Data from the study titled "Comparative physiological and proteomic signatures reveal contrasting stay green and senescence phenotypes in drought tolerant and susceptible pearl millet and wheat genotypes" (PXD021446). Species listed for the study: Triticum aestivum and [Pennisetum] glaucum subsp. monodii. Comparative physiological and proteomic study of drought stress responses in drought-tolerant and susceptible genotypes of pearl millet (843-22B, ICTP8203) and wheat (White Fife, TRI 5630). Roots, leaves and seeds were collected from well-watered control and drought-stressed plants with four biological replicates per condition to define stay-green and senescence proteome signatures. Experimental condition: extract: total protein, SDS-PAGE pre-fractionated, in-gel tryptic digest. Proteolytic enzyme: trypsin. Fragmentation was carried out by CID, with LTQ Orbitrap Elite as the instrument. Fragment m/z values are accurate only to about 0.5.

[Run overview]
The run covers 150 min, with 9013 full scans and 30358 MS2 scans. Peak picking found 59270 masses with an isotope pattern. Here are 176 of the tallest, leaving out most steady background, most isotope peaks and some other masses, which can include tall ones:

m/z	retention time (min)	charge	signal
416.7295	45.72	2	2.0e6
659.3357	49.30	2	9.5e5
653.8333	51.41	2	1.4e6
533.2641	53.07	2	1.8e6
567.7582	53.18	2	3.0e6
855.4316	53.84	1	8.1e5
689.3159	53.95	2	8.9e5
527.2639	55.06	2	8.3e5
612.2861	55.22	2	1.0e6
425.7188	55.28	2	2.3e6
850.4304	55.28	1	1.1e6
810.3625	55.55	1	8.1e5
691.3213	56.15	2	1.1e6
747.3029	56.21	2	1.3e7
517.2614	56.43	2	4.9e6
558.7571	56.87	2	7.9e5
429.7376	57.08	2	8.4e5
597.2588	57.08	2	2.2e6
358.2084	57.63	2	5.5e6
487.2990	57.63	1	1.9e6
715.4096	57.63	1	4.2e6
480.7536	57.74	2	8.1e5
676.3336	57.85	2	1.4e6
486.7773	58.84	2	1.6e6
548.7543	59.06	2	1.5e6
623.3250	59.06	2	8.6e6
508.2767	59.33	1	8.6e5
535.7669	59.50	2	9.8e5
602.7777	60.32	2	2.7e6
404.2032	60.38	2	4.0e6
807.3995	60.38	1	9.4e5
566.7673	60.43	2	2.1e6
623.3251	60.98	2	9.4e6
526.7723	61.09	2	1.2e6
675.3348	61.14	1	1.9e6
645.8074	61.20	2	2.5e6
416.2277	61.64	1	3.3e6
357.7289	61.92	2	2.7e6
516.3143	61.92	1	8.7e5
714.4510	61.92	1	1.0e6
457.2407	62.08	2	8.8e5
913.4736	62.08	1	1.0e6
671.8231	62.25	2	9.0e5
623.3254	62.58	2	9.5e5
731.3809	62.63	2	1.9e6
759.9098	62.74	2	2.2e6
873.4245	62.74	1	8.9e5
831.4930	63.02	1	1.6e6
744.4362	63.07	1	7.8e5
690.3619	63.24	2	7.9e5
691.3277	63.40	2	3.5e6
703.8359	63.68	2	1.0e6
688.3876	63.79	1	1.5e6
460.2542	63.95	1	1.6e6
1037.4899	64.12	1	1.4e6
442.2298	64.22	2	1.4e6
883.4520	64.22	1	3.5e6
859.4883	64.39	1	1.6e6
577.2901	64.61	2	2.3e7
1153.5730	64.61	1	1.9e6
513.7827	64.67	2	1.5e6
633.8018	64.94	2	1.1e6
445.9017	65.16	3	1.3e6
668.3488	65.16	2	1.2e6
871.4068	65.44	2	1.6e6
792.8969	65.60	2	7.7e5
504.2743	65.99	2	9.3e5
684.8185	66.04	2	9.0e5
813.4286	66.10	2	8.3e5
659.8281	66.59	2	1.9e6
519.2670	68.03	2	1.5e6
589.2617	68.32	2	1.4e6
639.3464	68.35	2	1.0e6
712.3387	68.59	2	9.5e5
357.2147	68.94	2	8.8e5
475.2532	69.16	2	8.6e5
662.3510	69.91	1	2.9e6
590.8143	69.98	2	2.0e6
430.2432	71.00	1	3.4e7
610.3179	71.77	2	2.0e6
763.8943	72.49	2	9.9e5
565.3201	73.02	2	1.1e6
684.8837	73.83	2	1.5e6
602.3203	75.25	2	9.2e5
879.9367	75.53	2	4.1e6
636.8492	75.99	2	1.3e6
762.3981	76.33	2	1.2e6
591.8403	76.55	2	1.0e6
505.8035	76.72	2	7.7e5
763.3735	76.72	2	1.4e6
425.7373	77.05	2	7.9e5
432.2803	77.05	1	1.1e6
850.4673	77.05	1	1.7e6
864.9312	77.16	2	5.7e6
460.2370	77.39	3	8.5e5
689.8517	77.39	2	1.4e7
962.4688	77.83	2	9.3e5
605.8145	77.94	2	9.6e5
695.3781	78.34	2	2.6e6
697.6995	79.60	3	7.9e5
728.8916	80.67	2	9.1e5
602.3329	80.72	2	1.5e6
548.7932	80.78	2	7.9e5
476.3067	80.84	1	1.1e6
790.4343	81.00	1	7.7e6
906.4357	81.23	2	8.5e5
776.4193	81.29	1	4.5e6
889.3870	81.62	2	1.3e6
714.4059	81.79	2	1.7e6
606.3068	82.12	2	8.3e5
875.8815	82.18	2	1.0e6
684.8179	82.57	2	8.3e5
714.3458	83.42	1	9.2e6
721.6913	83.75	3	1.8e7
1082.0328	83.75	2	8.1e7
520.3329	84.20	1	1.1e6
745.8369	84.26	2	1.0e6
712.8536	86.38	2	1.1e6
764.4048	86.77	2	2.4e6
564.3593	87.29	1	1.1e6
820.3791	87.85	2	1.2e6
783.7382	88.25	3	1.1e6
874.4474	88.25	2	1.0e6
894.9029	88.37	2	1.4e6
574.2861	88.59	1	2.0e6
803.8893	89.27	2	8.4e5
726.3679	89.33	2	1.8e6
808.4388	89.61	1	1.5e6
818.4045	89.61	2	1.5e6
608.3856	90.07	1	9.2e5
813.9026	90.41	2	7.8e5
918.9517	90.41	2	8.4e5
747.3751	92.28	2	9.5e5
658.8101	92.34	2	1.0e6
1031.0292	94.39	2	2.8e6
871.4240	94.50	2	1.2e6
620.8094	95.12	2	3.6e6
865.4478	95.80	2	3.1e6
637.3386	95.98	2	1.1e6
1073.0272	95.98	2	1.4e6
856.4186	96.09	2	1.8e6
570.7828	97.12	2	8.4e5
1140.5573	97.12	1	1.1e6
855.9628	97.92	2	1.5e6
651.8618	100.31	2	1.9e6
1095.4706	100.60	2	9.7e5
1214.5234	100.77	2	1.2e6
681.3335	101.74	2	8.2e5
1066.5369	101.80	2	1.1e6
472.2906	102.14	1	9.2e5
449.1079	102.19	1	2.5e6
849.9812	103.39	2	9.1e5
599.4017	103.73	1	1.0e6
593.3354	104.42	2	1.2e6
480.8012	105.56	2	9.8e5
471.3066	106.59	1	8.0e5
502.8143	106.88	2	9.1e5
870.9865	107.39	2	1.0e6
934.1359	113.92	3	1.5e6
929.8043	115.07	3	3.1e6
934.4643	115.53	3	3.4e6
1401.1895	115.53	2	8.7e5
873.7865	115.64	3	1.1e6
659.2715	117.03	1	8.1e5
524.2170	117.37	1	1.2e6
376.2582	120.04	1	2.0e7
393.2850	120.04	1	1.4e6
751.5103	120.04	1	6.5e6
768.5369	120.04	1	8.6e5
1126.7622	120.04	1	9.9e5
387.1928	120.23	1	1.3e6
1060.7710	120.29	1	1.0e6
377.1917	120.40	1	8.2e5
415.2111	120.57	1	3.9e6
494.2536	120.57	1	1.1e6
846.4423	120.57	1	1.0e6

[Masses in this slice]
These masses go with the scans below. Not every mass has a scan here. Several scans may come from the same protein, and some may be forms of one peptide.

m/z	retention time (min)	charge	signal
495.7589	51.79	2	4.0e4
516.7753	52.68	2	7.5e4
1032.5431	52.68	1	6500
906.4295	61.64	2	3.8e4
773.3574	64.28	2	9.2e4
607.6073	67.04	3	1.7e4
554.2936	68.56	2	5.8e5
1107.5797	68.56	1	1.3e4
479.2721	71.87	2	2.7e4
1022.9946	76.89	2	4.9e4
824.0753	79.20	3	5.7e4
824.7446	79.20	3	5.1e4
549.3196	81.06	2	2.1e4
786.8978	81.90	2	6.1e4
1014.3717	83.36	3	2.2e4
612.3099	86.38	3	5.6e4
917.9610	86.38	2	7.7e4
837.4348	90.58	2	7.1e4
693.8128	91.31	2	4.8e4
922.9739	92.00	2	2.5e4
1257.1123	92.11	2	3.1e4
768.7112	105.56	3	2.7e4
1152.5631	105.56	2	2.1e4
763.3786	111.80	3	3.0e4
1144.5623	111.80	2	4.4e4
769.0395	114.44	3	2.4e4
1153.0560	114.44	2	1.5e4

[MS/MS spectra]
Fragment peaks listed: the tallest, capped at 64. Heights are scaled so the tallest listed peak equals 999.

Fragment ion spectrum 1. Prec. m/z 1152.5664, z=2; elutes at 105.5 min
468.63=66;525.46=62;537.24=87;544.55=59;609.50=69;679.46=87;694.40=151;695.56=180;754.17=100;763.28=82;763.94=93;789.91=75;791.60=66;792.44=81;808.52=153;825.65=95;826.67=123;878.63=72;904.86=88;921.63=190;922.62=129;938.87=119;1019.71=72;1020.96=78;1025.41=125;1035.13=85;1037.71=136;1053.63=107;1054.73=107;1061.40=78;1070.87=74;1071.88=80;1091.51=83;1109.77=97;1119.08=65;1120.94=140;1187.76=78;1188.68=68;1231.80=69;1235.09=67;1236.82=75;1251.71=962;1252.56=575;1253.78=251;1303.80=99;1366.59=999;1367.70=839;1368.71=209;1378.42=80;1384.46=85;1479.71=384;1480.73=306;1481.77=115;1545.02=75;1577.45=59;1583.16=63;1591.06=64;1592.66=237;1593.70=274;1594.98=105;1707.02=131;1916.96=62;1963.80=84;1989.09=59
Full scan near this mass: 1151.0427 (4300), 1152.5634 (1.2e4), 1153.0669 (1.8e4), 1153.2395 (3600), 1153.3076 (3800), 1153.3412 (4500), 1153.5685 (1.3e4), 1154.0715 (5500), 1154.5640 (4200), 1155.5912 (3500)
Fragment annotation:
1366.59 → y11
1251.71 → y10
1367.70 → y11 iso1
1252.56 → y10 iso1
1479.71 → y12
1480.73 → y12 iso1
1593.70 → y13 iso1
1592.66 → y13
921.63 → b9-NH3
695.56 → b7-NH3
808.52 → b8-NH3
694.40 → b7-H2O
922.62 → b9-NH3 iso1
1025.41 → y8
1053.63 → b10
825.65 → b8
679.46 → y5
878.63 → y7
Rank 1: NGELANLLIDPEFAQEIM(ox)DR (strong, 90%)
From: 6-phosphogluconate dehydrogenase, decarboxylating (A0A3B6I6K2, Triticum aestivum)

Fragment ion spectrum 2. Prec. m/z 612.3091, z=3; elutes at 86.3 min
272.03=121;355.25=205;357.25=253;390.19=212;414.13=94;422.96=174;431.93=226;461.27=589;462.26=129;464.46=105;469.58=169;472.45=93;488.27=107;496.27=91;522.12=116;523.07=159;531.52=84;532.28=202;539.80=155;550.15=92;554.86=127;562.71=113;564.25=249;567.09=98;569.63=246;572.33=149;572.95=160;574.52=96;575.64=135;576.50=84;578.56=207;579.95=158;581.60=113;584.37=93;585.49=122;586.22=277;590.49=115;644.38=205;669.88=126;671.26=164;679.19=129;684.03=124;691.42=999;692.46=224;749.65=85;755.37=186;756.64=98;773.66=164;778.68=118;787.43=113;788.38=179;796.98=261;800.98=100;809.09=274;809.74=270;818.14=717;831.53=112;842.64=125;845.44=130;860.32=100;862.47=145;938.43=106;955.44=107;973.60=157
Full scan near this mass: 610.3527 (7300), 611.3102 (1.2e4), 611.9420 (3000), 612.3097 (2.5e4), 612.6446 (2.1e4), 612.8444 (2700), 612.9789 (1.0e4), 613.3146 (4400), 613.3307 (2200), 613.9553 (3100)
Fragment annotation:
691.42 → y6
818.14 → y14^2
461.27 → y4
692.46 → y6 iso1
390.19 → y3
644.38 → b6
755.37 → b7-H2O
572.95 → b10^2
973.60 → b9
572.33 → y5-H2O
862.47 → y7
845.44 → y7-NH3
462.26 → y4 iso1
590.49 → y5
787.43 → b14^2
488.27 → y8^2
Rank 1: SLTDNLESIK(carb)TEAQSR (strong, 90%)
From: GB1/RHD3-type G domain-containing protein (LOC123183089, A0A3B6A2A1, Triticum aestivum)

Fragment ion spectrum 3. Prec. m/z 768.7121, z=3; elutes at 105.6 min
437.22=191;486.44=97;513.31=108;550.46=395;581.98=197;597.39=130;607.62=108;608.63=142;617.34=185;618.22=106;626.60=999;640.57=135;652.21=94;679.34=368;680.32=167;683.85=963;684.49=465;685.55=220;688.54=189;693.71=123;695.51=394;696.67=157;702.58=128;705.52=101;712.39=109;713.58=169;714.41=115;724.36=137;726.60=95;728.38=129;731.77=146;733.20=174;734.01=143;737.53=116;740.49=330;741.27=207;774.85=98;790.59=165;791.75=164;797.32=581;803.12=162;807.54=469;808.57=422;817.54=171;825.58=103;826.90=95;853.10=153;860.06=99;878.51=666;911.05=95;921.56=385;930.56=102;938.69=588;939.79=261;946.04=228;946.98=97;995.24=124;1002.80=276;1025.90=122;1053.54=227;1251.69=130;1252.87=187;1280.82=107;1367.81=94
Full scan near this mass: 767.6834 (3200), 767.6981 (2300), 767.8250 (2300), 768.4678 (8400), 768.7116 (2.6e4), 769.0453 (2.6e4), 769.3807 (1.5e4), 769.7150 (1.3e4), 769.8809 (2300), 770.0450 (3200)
The same neutral mass as scan 1, at another charge and at about the same time. Shared peaks include that scan's b8, b10, y5, y7 and y10.
Fragment annotation:
626.60 → y10^2
683.85 → y11^2
878.51 → y7
938.69 → b9
797.32 → y13^2
807.54 → y6
550.46 → y4
695.51 → b7-NH3
921.56 → b9-NH3
679.34 → y5
740.49 → y12^2
1002.80 → y17^2
939.79 → b9 iso1
946.04 → y16^2
1053.54 → b10
437.22 → y3
680.32 → y5 iso1
696.67 → b7-NH3 iso1
640.57 → b12^2
1251.69 → y10
712.39 → b7
513.31 → y8^2
825.58 → b8
Rank 1: NGELANLLIDPEFAQEIM(ox)DR (very strong, 99%)
From: 6-phosphogluconate dehydrogenase, decarboxylating (A0A3B6I6K2, Triticum aestivum)

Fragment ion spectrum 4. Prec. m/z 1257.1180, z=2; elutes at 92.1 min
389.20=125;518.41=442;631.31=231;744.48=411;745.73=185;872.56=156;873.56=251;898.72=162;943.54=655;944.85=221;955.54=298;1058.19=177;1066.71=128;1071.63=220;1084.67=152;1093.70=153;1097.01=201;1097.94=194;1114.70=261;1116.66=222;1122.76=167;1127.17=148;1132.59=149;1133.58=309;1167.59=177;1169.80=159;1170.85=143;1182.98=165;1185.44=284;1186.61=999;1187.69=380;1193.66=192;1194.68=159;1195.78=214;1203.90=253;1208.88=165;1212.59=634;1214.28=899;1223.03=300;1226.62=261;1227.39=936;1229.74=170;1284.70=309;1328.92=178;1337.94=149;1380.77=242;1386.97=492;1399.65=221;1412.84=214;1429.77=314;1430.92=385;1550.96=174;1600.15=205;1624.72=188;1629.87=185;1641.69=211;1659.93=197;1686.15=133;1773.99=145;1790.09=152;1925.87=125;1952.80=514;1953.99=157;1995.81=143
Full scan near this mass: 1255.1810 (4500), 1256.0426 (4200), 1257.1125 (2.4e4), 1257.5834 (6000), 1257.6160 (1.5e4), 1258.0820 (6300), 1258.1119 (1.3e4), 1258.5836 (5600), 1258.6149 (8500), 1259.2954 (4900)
Fragment annotation:
943.54 → y8
1952.80 → y17
518.41 → y4
744.48 → y6
1429.77 → y12
1284.70 → b12
955.54 → b9
1185.44 → b11
1114.70 → y9
631.31 → y5
1399.65 → b13
1412.84 → y12-NH3
1641.69 → b15
1624.72 → b15-NH3
1328.92 → y11
1167.59 → b11-H2O
1229.74 → y10
1953.99 → y17 iso1
872.56 → y7
1084.67 → b10
1790.09 → y16
1127.17 → y20^2
1995.81 → b18
389.20 → y3 or b3
Rank 1: IFQGDYSSGETVDK(carb)AQLIEDVR (strong, 90%)
From: 6-phosphogluconate dehydrogenase, decarboxylating (A0A3B6I6K2, Triticum aestivum)

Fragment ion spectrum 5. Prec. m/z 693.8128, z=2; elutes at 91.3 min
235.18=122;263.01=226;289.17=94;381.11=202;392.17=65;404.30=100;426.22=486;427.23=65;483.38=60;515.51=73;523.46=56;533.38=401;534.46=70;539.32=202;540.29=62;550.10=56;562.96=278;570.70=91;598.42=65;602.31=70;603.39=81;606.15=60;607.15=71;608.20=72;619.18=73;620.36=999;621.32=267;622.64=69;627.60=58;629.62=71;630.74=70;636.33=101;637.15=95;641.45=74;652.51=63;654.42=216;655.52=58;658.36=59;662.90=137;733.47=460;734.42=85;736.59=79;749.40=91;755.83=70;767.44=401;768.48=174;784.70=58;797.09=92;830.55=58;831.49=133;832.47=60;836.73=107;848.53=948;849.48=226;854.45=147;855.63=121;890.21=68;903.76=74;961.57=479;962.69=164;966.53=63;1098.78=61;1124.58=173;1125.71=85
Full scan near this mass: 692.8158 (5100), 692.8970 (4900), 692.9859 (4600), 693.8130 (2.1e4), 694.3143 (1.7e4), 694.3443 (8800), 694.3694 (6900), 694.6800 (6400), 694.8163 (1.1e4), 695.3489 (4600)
Fragment annotation:
620.36 → y5
848.53 → y7
426.22 → b3
961.57 → y8
733.47 → y6
767.44 → b6
533.38 → y4
562.96 → y9^2
621.32 → y5 iso1
849.48 → y7 iso1
654.42 → b5
539.32 → b4
768.48 → b6 iso1
1124.58 → y9
962.69 → y8 iso1
854.45 → b7
831.49 → y7-NH3
235.18 → a2
636.33 → b5-H2O
404.30 → y3
289.17 → y2
749.40 → b6-H2O
1125.71 → y9 iso1
734.42 → y6 iso1
603.39 → y5-NH3
534.46 → y4 iso1
602.31 → y5-H2O
427.23 → b3 iso1
966.53 → b8-NH3
540.29 → b4 iso1
832.47 → y7-NH3 iso1
655.52 → b5 iso1
830.55 → y7-H2O
Rank 1: DFYLDLSEDNR (very strong, 99%)
From: GB1/RHD3-type G domain-containing protein (LOC123183089, A0A3B6A2A1, Triticum aestivum)

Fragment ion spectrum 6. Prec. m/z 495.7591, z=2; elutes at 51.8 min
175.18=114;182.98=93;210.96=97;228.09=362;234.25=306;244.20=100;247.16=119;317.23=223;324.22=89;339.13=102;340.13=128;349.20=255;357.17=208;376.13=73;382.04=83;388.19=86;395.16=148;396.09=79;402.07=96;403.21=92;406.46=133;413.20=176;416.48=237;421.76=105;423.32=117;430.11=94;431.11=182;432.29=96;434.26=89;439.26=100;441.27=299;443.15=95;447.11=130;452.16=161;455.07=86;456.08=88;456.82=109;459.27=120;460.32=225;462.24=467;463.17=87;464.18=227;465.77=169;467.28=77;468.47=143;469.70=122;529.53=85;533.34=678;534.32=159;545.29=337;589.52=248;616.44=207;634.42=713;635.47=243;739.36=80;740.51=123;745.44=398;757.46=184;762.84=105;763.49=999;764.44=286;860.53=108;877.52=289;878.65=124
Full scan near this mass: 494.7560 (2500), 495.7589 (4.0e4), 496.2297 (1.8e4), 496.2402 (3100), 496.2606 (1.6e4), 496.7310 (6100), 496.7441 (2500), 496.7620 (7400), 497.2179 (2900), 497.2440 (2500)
Fragment annotation:
763.49 → y7
634.42 → y6
533.34 → y5
462.24 → y4
228.09 → b2
234.25 → y2
441.27 → b4-NH3
877.52 → y8
764.44 → y7 iso1
349.20 → y3
635.47 → y6 iso1
357.17 → b3
757.46 → b7
534.32 → y5 iso1
340.13 → b3-NH3
878.65 → y8 iso1
339.13 → b3-H2O
439.26 → y8^2
463.17 → y4 iso1
739.36 → b7-H2O
Rank 1: LNETALDSK (very strong, 99%)
From: GB1/RHD3-type G domain-containing protein (LOC123183089, A0A3B6A2A1, Triticum aestivum)

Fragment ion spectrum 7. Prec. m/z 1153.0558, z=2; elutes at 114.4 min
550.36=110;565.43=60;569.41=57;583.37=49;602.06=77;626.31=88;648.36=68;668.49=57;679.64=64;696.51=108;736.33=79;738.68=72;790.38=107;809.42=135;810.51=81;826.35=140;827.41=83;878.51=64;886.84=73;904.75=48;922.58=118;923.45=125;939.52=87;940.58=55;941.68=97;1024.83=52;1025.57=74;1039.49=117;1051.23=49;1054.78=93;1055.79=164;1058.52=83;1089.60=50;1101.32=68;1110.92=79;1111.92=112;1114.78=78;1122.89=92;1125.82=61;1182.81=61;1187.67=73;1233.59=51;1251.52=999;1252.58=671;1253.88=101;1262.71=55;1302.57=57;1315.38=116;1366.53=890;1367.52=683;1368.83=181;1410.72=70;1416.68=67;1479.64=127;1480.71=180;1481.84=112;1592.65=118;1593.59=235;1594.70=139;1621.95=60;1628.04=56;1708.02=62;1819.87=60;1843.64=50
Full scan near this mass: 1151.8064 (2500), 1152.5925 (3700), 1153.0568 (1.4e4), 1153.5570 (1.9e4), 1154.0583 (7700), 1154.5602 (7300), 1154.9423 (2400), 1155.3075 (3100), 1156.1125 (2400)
Compared with scan 1, this peptide measures about 0.98 Da heavier. Shared peaks include that scan's y8, y10, y11, y12 and y13.
Fragment annotation:
1251.52 → y10
1366.53 → y11
1367.52 → y11 iso1
1252.58 → y10 iso1
1480.71 → b14-H2O
826.35 → b8
809.42 → b8-NH3
1479.64 → y12
1592.65 → y13
922.58 → b9-NH3
1481.84 → b14-H2O iso1
550.36 → y4
790.38 → y6-NH3
626.31 → y10^2
939.52 → b9
827.41 → b8 iso1
810.51 → b8-NH3 iso1
1025.57 → y8
1410.72 → b13-NH3
1819.87 → y15
940.58 → b9 iso1
1262.71 → b12-H2O
1233.59 → y10-H2O
Rank 1: N(deam)GELANLLIDPEFAQEIM(ox)DR (moderate, 65%) or NGELAN(deam)LLIDPEFAQEIM(ox)DR (very weak, 10%)
From: 6-phosphogluconate dehydrogenase, decarboxylating (A0A3B6I6K2, Triticum aestivum), if the peptide is right

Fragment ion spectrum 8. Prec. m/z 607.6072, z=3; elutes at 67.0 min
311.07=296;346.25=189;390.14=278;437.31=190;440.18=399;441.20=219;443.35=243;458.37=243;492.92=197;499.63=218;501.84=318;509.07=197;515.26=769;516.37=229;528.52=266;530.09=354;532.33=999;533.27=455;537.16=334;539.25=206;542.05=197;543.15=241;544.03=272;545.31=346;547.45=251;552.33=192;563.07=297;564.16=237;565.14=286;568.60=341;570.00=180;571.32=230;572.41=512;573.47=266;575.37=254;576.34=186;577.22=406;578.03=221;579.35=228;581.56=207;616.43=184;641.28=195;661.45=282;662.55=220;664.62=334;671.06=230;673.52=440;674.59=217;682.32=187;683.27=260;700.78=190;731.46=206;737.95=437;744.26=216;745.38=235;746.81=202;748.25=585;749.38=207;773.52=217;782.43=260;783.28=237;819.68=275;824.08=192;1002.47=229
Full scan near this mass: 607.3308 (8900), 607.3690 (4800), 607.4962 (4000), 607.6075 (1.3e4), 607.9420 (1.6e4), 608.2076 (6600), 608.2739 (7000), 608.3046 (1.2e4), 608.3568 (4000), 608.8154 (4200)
Fragment annotation:
532.33 → y3
748.25 → y5
533.27 → y3 iso1
545.31 → b5
537.16 → b10^2
501.84 → b9^2
661.45 → y4
782.43 → y13^2
1002.47 → b9
749.38 → y5 iso1
539.25 → y8^2
731.46 → y5-NH3
746.81 → y12^2
824.08 → b14^2
437.31 → b8^2
346.25 → y2
682.32 → y11^2
616.43 → b6
Rank 1: EQAESAQEEASEWK(carb)R (strong, 90%)
From: GB1/RHD3-type G domain-containing protein (LOC123183089, A0A3B6A2A1, Triticum aestivum)

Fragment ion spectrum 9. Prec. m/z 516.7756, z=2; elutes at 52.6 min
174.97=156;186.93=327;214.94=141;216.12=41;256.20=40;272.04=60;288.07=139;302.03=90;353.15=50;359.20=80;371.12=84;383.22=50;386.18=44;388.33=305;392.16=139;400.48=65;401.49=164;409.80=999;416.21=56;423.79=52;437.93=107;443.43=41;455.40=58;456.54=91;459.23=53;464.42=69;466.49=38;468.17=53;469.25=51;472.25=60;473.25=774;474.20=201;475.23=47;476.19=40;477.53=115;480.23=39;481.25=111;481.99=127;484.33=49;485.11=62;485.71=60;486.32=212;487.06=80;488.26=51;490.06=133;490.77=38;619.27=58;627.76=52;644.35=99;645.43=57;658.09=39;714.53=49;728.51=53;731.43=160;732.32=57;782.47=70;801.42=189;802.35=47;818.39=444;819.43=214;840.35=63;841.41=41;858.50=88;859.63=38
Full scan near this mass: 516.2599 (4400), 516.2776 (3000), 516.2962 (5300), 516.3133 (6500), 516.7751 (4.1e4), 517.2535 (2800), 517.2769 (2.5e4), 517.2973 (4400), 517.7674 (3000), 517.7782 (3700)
Fragment annotation:
409.80 → y7^2
473.25 → y4
818.39 → y7
186.93 → a2
819.43 → y7 iso1
474.20 → y4 iso1
801.42 → y7-NH3
731.43 → y6
174.97 → y1
214.94 → b2
288.07 → y2
644.35 → y5
302.03 → b3
858.50 → b8
371.12 → b4-H2O
359.20 → y3
840.35 → b8-H2O
732.32 → y6 iso1
802.35 → y7-NH3 iso1
859.63 → b8 iso1
Rank 1: DVSSK(carb)NAIR (strong, 90%)
From: GB1/RHD3-type G domain-containing protein (LOC123183089, A0A3B6A2A1, Triticum aestivum)

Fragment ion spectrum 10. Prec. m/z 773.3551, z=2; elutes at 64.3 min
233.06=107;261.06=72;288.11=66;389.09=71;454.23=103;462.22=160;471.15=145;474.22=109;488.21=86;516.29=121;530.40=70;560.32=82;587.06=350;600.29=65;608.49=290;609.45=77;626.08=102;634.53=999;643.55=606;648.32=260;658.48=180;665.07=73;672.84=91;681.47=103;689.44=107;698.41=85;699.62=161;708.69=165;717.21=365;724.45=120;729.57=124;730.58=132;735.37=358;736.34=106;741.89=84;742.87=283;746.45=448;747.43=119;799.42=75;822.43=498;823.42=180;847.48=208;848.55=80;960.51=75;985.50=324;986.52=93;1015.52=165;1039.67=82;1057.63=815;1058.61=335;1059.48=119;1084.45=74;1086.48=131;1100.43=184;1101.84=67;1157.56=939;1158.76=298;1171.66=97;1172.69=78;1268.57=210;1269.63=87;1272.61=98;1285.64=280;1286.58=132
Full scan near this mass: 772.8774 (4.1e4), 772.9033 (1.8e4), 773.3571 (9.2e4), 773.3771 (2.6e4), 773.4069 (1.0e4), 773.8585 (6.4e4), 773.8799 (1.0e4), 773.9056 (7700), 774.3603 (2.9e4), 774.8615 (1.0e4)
Relative to scan 4, this peptide measures about 967.53 Da lighter. Shared peaks include scan 4's b10. Shifted by that mass, divided by the ion's charge: scan 4's y12 to 462.22 (y4 here), y16 to 822.43 (y8 here), y17 to 985.50 (y9 here), y20^2 to 643.55 (y12^2 here).
Fragment annotation:
634.53 → y12-H2O^2
1157.56 → y11
643.55 → y12^2
822.43 → y8
717.21 → y13^2
735.37 → y7
985.50 → y9
1285.64 → y12
648.32 → y6
1268.57 → y12-NH3
1100.43 → y10
823.42 → y8 iso1
462.22 → y4
1286.58 → y12 iso1
724.45 → b6
736.34 → y7 iso1
986.52 → y9 iso1
1269.63 → y12-NH3 iso1
1084.45 → b10
261.06 → b2
Rank 1: IFQGDYSSGETVDK (very strong, 99%)
From: 6-phosphogluconate dehydrogenase, decarboxylating (A0A3B6I6K2, Triticum aestivum)

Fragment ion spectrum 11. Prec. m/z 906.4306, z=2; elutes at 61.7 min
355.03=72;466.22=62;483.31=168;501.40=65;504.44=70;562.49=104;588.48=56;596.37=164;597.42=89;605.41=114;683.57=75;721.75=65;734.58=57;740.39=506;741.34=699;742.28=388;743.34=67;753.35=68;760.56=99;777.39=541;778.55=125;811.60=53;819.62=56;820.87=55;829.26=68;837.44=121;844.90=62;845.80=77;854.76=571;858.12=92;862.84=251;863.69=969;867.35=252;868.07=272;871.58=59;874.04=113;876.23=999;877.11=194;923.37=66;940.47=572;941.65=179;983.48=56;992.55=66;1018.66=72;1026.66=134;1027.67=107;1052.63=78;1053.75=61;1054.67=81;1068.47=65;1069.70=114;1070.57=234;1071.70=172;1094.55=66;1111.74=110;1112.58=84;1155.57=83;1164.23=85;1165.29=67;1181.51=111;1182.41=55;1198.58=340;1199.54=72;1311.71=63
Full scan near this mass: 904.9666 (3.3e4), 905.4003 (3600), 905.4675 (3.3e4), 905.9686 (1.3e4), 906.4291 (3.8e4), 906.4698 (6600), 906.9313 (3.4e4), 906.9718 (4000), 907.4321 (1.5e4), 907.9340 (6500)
Fragment annotation: none
Rank 1: unidentified

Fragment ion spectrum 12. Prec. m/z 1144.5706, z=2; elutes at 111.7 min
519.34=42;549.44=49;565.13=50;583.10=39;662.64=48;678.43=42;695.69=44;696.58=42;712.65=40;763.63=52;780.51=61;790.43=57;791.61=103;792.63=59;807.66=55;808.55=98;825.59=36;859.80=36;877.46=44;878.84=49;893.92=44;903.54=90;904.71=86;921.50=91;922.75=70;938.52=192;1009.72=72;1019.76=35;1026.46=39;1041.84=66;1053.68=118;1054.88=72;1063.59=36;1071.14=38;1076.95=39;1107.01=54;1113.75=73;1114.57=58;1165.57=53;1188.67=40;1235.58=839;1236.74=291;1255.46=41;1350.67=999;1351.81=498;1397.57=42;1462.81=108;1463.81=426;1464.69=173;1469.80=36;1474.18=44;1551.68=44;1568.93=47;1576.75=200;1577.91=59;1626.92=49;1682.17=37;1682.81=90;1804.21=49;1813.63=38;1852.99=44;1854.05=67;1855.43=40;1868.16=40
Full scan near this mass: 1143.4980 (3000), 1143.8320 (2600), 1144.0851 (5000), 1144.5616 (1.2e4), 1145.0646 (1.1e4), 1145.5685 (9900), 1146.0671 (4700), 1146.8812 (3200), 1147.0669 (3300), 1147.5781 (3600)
Relative to scan 3, this peptide measures about 15.99 Da lighter. The peaks in common include scan 3's b8, b9 and b10. Moved by the same mass: that scan's y6 to 791.61, y10 to 1235.58.
Fragment annotation:
1350.67 → y11
1235.58 → y10
1351.81 → y11 iso1
1463.81 → y12
1236.74 → y10 iso1
1576.75 → y13
938.52 → b9
1464.69 → y12 iso1
1053.68 → b10
791.61 → y6
808.55 → b8-NH3
921.50 → b9-NH3
1009.72 → y8
1054.88 → b10 iso1
792.63 → y6 iso1
1577.91 → y13 iso1
807.66 → b8-H2O
1868.16 → b17
825.59 → b8
1469.80 → a14
Rank 1: NGELANLLIDPEFAQEIMDR (strong, 90%)
From: 6-phosphogluconate dehydrogenase, decarboxylating (A0A3B6I6K2, Triticum aestivum)

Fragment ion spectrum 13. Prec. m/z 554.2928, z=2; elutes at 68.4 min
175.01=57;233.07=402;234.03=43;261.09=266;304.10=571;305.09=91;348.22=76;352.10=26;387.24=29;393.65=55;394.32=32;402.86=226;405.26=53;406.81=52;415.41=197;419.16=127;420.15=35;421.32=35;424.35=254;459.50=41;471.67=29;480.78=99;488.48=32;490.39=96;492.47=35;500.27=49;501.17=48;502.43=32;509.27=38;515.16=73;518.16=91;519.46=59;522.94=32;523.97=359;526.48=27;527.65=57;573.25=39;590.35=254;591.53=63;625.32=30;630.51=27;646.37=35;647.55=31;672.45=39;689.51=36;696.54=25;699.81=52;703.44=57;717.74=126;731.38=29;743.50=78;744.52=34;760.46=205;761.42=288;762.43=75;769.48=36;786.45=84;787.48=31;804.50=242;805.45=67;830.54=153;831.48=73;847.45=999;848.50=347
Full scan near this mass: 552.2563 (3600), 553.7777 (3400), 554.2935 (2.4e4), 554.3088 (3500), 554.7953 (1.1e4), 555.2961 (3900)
Fragment annotation:
847.45 → y7
304.10 → y2
233.07 → a2
848.50 → y7 iso1
261.09 → b2
590.35 → y4
424.35 → y7^2
804.50 → b7
402.86 → b7^2
760.46 → y6
415.41 → y7-H2O^2
419.16 → y3
480.78 → y8^2
786.45 → b7-H2O
348.22 → b3
805.45 → b7 iso1
591.53 → y4 iso1
703.44 → y5
405.26 → b4
500.27 → b5-H2O
672.45 → b6-NH3
573.25 → y4-NH3
689.51 → b6
420.15 → y3 iso1
387.24 → b4-H2O
Rank 1: FLSGLK(carb)DER (strong, 90%)
From: 6-phosphogluconate dehydrogenase, decarboxylating (A0A3B6I6K2, Triticum aestivum)

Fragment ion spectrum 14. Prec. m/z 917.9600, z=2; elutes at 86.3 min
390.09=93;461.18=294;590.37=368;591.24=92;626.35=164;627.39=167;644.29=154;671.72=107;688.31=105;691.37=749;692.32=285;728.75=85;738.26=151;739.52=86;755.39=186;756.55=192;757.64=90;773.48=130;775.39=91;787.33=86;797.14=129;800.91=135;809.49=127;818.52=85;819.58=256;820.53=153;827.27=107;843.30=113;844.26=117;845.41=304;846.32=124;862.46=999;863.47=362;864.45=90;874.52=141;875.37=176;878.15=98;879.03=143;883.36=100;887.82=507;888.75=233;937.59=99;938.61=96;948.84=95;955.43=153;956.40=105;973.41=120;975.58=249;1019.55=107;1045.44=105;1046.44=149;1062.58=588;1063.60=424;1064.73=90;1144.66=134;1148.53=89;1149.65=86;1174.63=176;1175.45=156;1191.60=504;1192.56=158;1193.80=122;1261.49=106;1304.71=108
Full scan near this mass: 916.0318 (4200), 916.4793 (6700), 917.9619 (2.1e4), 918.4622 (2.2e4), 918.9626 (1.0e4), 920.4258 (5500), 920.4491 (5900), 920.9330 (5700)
Same neutral mass as scan 2, in a different charge state and at about the same time. The peaks in common include scan 2's b6, b9, y3, y4, y5, y6 and y7.
Fragment annotation:
862.46 → y7
691.37 → y6
1062.58 → y9
1191.60 → y10
1063.60 → y9 iso1
590.37 → y5
863.47 → y7 iso1
845.41 → y7-NH3
461.18 → y4
692.32 → y6 iso1
975.58 → y8
755.39 → b7-H2O
1174.63 → y10-NH3
627.39 → b6-NH3
626.35 → b6-H2O
1192.56 → y10 iso1
1175.45 → y10-NH3 iso1
644.29 → b6
955.43 → b9-H2O
874.52 → y15^2
1144.66 → b10
773.48 → b7
846.32 → y7-NH3 iso1
973.41 → b9
1304.71 → y11
956.40 → b9-H2O iso1
390.09 → y3
591.24 → y5 iso1
Rank 1: SLTDNLESIK(carb)TEAQSR (strong, 90%)
From: GB1/RHD3-type G domain-containing protein (LOC123183089, A0A3B6A2A1, Triticum aestivum)

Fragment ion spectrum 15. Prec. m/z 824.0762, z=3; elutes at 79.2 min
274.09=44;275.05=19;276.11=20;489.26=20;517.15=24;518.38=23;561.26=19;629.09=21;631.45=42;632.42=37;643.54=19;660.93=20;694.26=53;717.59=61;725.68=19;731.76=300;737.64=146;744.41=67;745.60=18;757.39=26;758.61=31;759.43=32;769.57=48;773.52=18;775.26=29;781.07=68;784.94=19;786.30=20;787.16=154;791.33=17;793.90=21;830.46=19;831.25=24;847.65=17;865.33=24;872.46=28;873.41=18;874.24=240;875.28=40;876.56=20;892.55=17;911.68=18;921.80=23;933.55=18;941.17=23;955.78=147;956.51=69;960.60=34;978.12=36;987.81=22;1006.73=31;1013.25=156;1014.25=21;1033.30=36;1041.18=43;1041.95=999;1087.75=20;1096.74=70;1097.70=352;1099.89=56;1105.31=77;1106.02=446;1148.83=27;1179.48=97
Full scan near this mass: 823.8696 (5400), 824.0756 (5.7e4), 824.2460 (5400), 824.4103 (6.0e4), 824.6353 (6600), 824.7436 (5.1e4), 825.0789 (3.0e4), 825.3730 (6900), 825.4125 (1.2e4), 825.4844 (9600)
Against scan 4, this peptide measures about 43.01 Da lighter. Recurring here: that scan's y5, y6 and y7. Moved by the same mass, divided by the ion's charge: scan 4's y20^2 to 1106.02.
Fragment annotation:
1041.95 → y19^2 or b19^2
1106.02 → y20^2
731.76 → y20-H2O^3 or y20-NH3^3
874.24 → y16^2
1013.25 → y18^2
787.16 → y14^2
955.78 → y17^2
737.64 → y20^3
1179.48 → y21^2
744.41 → y6
274.09 → y2
631.45 → y5
758.61 → y13^2
872.46 → y7
1148.83 → b21^2
873.41 → y7 iso1
745.60 → y6 iso1
Rank 1: IFQGDYSSGETVDKAQLIEDVR (very strong, 99%)
From: 6-phosphogluconate dehydrogenase, decarboxylating (A0A3B6I6K2, Triticum aestivum)

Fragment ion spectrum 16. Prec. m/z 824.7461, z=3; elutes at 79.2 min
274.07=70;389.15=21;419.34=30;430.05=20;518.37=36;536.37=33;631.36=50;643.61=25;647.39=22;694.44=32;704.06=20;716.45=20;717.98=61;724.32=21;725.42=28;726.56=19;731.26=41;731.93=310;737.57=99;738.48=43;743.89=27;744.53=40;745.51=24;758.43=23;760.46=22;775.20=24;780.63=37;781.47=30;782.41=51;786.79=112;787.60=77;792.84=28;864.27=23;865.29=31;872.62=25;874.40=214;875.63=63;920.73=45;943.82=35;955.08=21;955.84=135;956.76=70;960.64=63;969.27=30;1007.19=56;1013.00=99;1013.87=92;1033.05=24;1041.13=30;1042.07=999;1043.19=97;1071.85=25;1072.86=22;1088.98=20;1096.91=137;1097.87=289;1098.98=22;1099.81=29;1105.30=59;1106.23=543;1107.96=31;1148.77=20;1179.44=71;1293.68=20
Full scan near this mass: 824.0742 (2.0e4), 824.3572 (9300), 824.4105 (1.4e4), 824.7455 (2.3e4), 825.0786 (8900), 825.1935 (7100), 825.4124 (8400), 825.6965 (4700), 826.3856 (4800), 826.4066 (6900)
Fragment annotation:
874.40 → y16^2
1096.91 → y20-H2O^2 or y20-NH3^2
955.84 → y17^2
786.79 → y14^2 or y21^3
737.57 → y20^3
1013.00 → y18^2
274.07 → y2
631.36 → y5
744.53 → y6
518.37 → y4
872.62 → y7
643.61 → y11^2
745.51 → y6 iso1
758.43 → y13^2
724.32 → b6
1148.77 → b21^2
Rank 1: IFQGDYSSGETVDKAQLIEDVR isolated at M+2 (strong, 95%)
From: 6-phosphogluconate dehydrogenase, decarboxylating (A0A3B6I6K2, Triticum aestivum)

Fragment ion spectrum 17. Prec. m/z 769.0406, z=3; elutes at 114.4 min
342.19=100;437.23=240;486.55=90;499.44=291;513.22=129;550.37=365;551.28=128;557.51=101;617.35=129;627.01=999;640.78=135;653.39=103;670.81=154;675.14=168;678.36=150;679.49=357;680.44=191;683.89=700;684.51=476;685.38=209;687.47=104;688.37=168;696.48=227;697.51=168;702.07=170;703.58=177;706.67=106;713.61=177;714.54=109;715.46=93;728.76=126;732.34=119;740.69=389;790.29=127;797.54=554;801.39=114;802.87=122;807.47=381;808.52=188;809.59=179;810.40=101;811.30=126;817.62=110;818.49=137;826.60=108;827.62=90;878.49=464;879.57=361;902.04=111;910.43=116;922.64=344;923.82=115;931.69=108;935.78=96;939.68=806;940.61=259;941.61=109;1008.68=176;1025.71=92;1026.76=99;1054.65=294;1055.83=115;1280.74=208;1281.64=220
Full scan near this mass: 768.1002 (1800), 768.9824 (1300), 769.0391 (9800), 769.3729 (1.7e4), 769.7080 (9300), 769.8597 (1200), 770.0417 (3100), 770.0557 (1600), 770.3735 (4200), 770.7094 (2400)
Against scan 1, the neutral mass is about 0.98 Da heavier. Shared peaks include scan 1's y5, y7 and y8.
Fragment annotation:
939.68 → b9
683.89 → y11^2
878.49 → y7
740.69 → y12^2
807.47 → y6
550.37 → y4
679.49 → y5
1054.65 → b10
940.61 → b9 iso1
437.23 → y3
1280.74 → b12
680.44 → y5 iso1
1008.68 → b18^2
551.28 → y4 iso1
1055.83 → b10 iso1
826.60 → b8
1025.71 → y8
Rank 1: N(deam)GELANLLIDPEFAQEIM(ox)DR (strong, 95%)
From: 6-phosphogluconate dehydrogenase, decarboxylating (A0A3B6I6K2, Triticum aestivum)

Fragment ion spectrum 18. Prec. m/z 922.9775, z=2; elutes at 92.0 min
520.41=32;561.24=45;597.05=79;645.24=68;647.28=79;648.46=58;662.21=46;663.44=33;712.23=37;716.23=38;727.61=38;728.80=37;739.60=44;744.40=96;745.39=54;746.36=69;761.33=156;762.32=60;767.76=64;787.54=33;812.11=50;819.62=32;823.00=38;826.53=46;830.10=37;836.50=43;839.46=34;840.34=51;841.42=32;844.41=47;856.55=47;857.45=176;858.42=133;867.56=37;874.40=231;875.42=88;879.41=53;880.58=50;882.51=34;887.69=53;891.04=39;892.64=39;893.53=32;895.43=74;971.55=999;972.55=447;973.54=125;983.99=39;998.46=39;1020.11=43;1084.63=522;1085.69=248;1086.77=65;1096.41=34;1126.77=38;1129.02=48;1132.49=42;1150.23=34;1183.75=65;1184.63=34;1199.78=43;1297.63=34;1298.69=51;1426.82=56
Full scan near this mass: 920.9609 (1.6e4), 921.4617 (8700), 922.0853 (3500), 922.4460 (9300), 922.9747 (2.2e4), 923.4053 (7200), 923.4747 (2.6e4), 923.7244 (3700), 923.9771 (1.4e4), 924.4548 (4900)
Fragment annotation:
971.55 → y8
1084.63 → y9
972.55 → y8 iso1
1085.69 → y9 iso1
874.40 → y7 or b8
857.45 → b8-NH3 or y7-NH3
761.33 → b7
744.40 → b7-NH3
647.28 → y5
746.36 → y6
645.24 → b6-NH3
1183.75 → y10
762.32 → b7 iso1
1426.82 → y12
745.39 → b7-NH3 iso1
662.21 → b6
1184.63 → y10 iso1
1297.63 → y11
Rank 1: AEAFENVLPQVETLER (very strong, 99%)
From: Glutathione S-transferase (LOC123065572, A0A9R1JU07, Triticum aestivum)

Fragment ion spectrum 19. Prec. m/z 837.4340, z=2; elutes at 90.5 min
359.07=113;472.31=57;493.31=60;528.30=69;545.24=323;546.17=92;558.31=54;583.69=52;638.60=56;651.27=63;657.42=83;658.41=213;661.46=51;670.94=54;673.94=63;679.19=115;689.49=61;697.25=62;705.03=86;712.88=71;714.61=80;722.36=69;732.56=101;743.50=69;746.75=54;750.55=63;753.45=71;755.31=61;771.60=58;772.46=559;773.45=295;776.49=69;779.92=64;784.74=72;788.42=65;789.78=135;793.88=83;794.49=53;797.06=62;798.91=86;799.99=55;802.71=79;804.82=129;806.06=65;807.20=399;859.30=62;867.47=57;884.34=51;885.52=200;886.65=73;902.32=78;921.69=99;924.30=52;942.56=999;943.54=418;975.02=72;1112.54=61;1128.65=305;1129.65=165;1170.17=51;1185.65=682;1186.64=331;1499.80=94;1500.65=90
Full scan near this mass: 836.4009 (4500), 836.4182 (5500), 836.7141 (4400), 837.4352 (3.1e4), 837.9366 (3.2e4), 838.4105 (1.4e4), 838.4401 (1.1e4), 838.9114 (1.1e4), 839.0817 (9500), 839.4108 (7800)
Fragment annotation:
942.56 → y9
1185.65 → y11
772.46 → y7
943.54 → y9 iso1
545.24 → y5
1128.65 → y10
773.45 → y7 iso1
658.41 → y6
885.52 → y8
679.19 → y12^2
359.07 → y3
1499.80 → b14
546.17 → y5 iso1
1500.65 → b14 iso1
793.88 → y14^2
902.32 → b8
886.65 → y8 iso1
743.50 → y13^2
1112.54 → b10-NH3
867.47 → y8-H2O
472.31 → b4-NH3
Rank 1: STEK(carb)GWGLNLGELAR (strong, 85%)
From: 6-phosphogluconate dehydrogenase, decarboxylating (A0A3B6I6K2, Triticum aestivum)

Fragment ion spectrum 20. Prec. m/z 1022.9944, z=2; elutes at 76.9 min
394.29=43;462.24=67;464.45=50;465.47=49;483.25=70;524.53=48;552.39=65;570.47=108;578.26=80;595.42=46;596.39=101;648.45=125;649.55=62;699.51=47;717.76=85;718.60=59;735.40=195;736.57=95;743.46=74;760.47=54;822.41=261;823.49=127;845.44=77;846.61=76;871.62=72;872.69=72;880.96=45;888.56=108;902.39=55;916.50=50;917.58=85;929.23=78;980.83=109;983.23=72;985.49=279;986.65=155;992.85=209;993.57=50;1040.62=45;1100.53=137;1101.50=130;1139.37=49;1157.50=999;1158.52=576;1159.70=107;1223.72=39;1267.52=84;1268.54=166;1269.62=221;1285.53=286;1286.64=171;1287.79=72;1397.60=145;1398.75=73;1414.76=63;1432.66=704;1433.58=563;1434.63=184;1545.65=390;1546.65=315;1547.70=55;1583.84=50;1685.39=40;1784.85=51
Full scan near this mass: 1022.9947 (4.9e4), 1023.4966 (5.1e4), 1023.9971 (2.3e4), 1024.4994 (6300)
Against scan 10, this peptide measures about 499.28 Da heavier. Recurring here: that scan's y4, y6, y7, y8, y9, y10, y11 and y12. Moved by the same mass: that scan's b2 to 760.47 (b7 here), b6 to 1223.72 (b11 here), b10 to 1583.84 (b15 here).
Fragment annotation:
1157.50 → y11
1432.66 → y13
1158.52 → y11 iso1
1433.58 → y13 iso1
1545.65 → y14
1546.65 → y14 iso1
1285.53 → y12
985.49 → y9
822.41 → y8
735.40 → y7
1286.64 → y12 iso1
1268.54 → y12-NH3
986.65 → y9 iso1
1397.60 → b13
1100.53 → y10
823.49 → y8 iso1
648.45 → y6
570.47 → y11-H2O^2
888.56 → b8
596.39 → b6-NH3
736.57 → y7 iso1
917.58 → a9
1267.52 → y12-H2O
743.46 → b7-NH3
1398.75 → b13 iso1
871.62 → b8-NH3
483.25 → b5-NH3
462.24 → y4
1414.76 → y13-H2O
649.55 → y6 iso1
902.39 → y16^2
760.47 → b7
1583.84 → b15
699.51 → b13^2
595.42 → b6-H2O
1223.72 → b11
Rank 1: VAASK(carb)IFQGDYSSGETVDK (moderate, 75%) or (carb)-VAASKIFQGDYSSGETVDK (very weak, 15%)
From: 6-phosphogluconate dehydrogenase, decarboxylating (A0A3B6I6K2, Triticum aestivum)

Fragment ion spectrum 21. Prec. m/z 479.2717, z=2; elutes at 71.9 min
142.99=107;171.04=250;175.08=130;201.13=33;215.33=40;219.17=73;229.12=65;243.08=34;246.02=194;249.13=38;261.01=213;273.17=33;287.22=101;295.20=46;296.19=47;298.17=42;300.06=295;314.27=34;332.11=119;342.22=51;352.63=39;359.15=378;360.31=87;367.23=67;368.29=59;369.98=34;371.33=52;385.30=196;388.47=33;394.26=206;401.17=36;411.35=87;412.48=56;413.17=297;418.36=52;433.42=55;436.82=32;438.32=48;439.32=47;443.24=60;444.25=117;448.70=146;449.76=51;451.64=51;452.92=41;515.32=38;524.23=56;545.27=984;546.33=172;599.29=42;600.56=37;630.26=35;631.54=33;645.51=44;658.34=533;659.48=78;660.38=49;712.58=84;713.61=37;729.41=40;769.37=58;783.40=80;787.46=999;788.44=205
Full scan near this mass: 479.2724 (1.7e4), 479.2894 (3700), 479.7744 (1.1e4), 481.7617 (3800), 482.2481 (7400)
Fragment annotation:
787.46 → y7
545.27 → y5
658.34 → y6
359.15 → y3
413.17 → b4
300.06 → b3
171.04 → b2
394.26 → y7^2
788.44 → y7 iso1
385.30 → y7-H2O^2 or a4
246.02 → y2
546.33 → y5 iso1
175.08 → y1
444.25 → y8^2
142.99 → a2
360.31 → y3 iso1
783.40 → b8
659.48 → y6 iso1
769.37 → y7-H2O
342.22 → y3-NH3
599.29 → b6
Rank 1: AVELADLAR (very strong, 99%)
From: GB1/RHD3-type G domain-containing protein (LOC123183089, A0A3B6A2A1, Triticum aestivum)

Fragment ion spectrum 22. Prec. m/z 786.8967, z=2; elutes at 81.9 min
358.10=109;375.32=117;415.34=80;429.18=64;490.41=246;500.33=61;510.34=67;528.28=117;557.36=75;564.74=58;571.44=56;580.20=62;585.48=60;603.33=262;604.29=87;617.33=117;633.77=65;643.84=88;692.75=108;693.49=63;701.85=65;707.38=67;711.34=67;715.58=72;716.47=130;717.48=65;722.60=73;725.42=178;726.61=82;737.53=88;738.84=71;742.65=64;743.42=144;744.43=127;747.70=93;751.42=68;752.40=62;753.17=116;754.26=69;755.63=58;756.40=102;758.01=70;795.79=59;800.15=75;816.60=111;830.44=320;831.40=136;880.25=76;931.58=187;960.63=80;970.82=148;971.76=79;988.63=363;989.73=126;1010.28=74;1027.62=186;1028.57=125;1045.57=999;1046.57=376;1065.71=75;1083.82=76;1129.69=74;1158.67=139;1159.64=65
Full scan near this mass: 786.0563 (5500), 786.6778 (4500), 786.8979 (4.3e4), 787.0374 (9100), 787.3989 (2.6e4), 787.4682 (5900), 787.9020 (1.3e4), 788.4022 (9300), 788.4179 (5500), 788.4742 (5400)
Fragment annotation:
1045.57 → y10
1046.57 → y10 iso1
988.63 → y9
830.44 → y7
603.33 → y5
490.41 → y4
931.58 → y8
1027.62 → y10-H2O
725.42 → b8-H2O
743.42 → b8
1158.67 → y11
831.40 → y7 iso1
716.47 → y6
989.73 → y9 iso1
528.28 → b5
375.32 → y3
604.29 → y5 iso1
726.61 → b8-H2O iso1
415.34 → b4
1065.71 → b11-H2O
557.36 → a6
751.42 → y14^2
510.34 → b5-H2O
1159.64 → y11 iso1
717.48 → y6 iso1
500.33 → a5
Rank 1: AVDELGGTNLLDEAR (very strong, 99%)
From: Glutathione S-transferase (LOC123065572, A0A9R1JU07, Triticum aestivum)

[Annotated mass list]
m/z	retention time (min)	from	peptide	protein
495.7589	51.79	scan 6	LNETALDSK	GB1/RHD3-type G domain-containing protein (A0A3B6A2A1)
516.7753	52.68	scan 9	DVSSK(carb)NAIR	GB1/RHD3-type G domain-containing protein (A0A3B6A2A1)
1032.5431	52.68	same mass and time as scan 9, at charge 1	DVSSK(carb)NAIR	GB1/RHD3-type G domain-containing protein (A0A3B6A2A1)
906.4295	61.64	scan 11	not assigned	-
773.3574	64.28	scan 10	IFQGDYSSGETVDK	6-phosphogluconate dehydrogenase, decarboxylating (A0A3B6I6K2)
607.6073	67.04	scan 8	EQAESAQEEASEWK(carb)R	GB1/RHD3-type G domain-containing protein (A0A3B6A2A1)
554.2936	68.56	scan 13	FLSGLK(carb)DER	6-phosphogluconate dehydrogenase, decarboxylating (A0A3B6I6K2)
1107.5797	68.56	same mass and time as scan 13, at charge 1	FLSGLK(carb)DER	6-phosphogluconate dehydrogenase, decarboxylating (A0A3B6I6K2)
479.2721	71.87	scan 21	AVELADLAR	GB1/RHD3-type G domain-containing protein (A0A3B6A2A1)
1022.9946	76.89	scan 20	VAASK(carb)IFQGDYSSGETVDK (site uncertain)	6-phosphogluconate dehydrogenase, decarboxylating (A0A3B6I6K2)
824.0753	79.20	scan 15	IFQGDYSSGETVDKAQLIEDVR	6-phosphogluconate dehydrogenase, decarboxylating (A0A3B6I6K2)
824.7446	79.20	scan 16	IFQGDYSSGETVDKAQLIEDVR isolated at M+2	6-phosphogluconate dehydrogenase, decarboxylating (A0A3B6I6K2)
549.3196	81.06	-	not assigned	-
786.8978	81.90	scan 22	AVDELGGTNLLDEAR	Glutathione S-transferase (A0A9R1JU07)
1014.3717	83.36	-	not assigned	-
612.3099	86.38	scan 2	SLTDNLESIK(carb)TEAQSR	GB1/RHD3-type G domain-containing protein (A0A3B6A2A1)
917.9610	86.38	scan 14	SLTDNLESIK(carb)TEAQSR	GB1/RHD3-type G domain-containing protein (A0A3B6A2A1)
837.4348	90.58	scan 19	STEK(carb)GWGLNLGELAR	6-phosphogluconate dehydrogenase, decarboxylating (A0A3B6I6K2)
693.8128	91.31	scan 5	DFYLDLSEDNR	GB1/RHD3-type G domain-containing protein (A0A3B6A2A1)
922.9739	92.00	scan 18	AEAFENVLPQVETLER	Glutathione S-transferase (A0A9R1JU07)
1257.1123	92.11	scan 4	IFQGDYSSGETVDK(carb)AQLIEDVR	6-phosphogluconate dehydrogenase, decarboxylating (A0A3B6I6K2)
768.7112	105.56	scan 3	NGELANLLIDPEFAQEIM(ox)DR	6-phosphogluconate dehydrogenase, decarboxylating (A0A3B6I6K2)
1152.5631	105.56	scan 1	NGELANLLIDPEFAQEIM(ox)DR	6-phosphogluconate dehydrogenase, decarboxylating (A0A3B6I6K2)
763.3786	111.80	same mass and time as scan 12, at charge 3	NGELANLLIDPEFAQEIMDR	6-phosphogluconate dehydrogenase, decarboxylating (A0A3B6I6K2)
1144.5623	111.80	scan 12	NGELANLLIDPEFAQEIMDR	6-phosphogluconate dehydrogenase, decarboxylating (A0A3B6I6K2)
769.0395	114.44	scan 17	N(deam)GELANLLIDPEFAQEIM(ox)DR	6-phosphogluconate dehydrogenase, decarboxylating (A0A3B6I6K2)
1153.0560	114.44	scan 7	N(deam)GELANLLIDPEFAQEIM(ox)DR (uncertain)	6-phosphogluconate dehydrogenase, decarboxylating (A0A3B6I6K2), if the peptide is right

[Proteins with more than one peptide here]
- Scans 1, 3, 4, 10, 12, 13, 15, 16, 17, 19 and 20: 6 peptides of 6-phosphogluconate dehydrogenase, decarboxylating (A0A3B6I6K2, Triticum aestivum). These scans cover residues 317-352, 374-388 and 411-430 of its 504 residues. Scan 7 may belong here too.
- Scans 2, 5, 6, 8, 9, 14 and 21: 6 peptides of GB1/RHD3-type G domain-containing protein (LOC123183089, A0A3B6A2A1, Triticum aestivum). These scans cover residues 212-222, 243-251, 635-649, 742-757, 799-807 and 942-950 of its 1069 residues.
- Scans 18 and 22: 2 peptides of Glutathione S-transferase (LOC123065572, A0A9R1JU07, Triticum aestivum). These scans cover residues 129-144 and 177-191 of its 236 residues.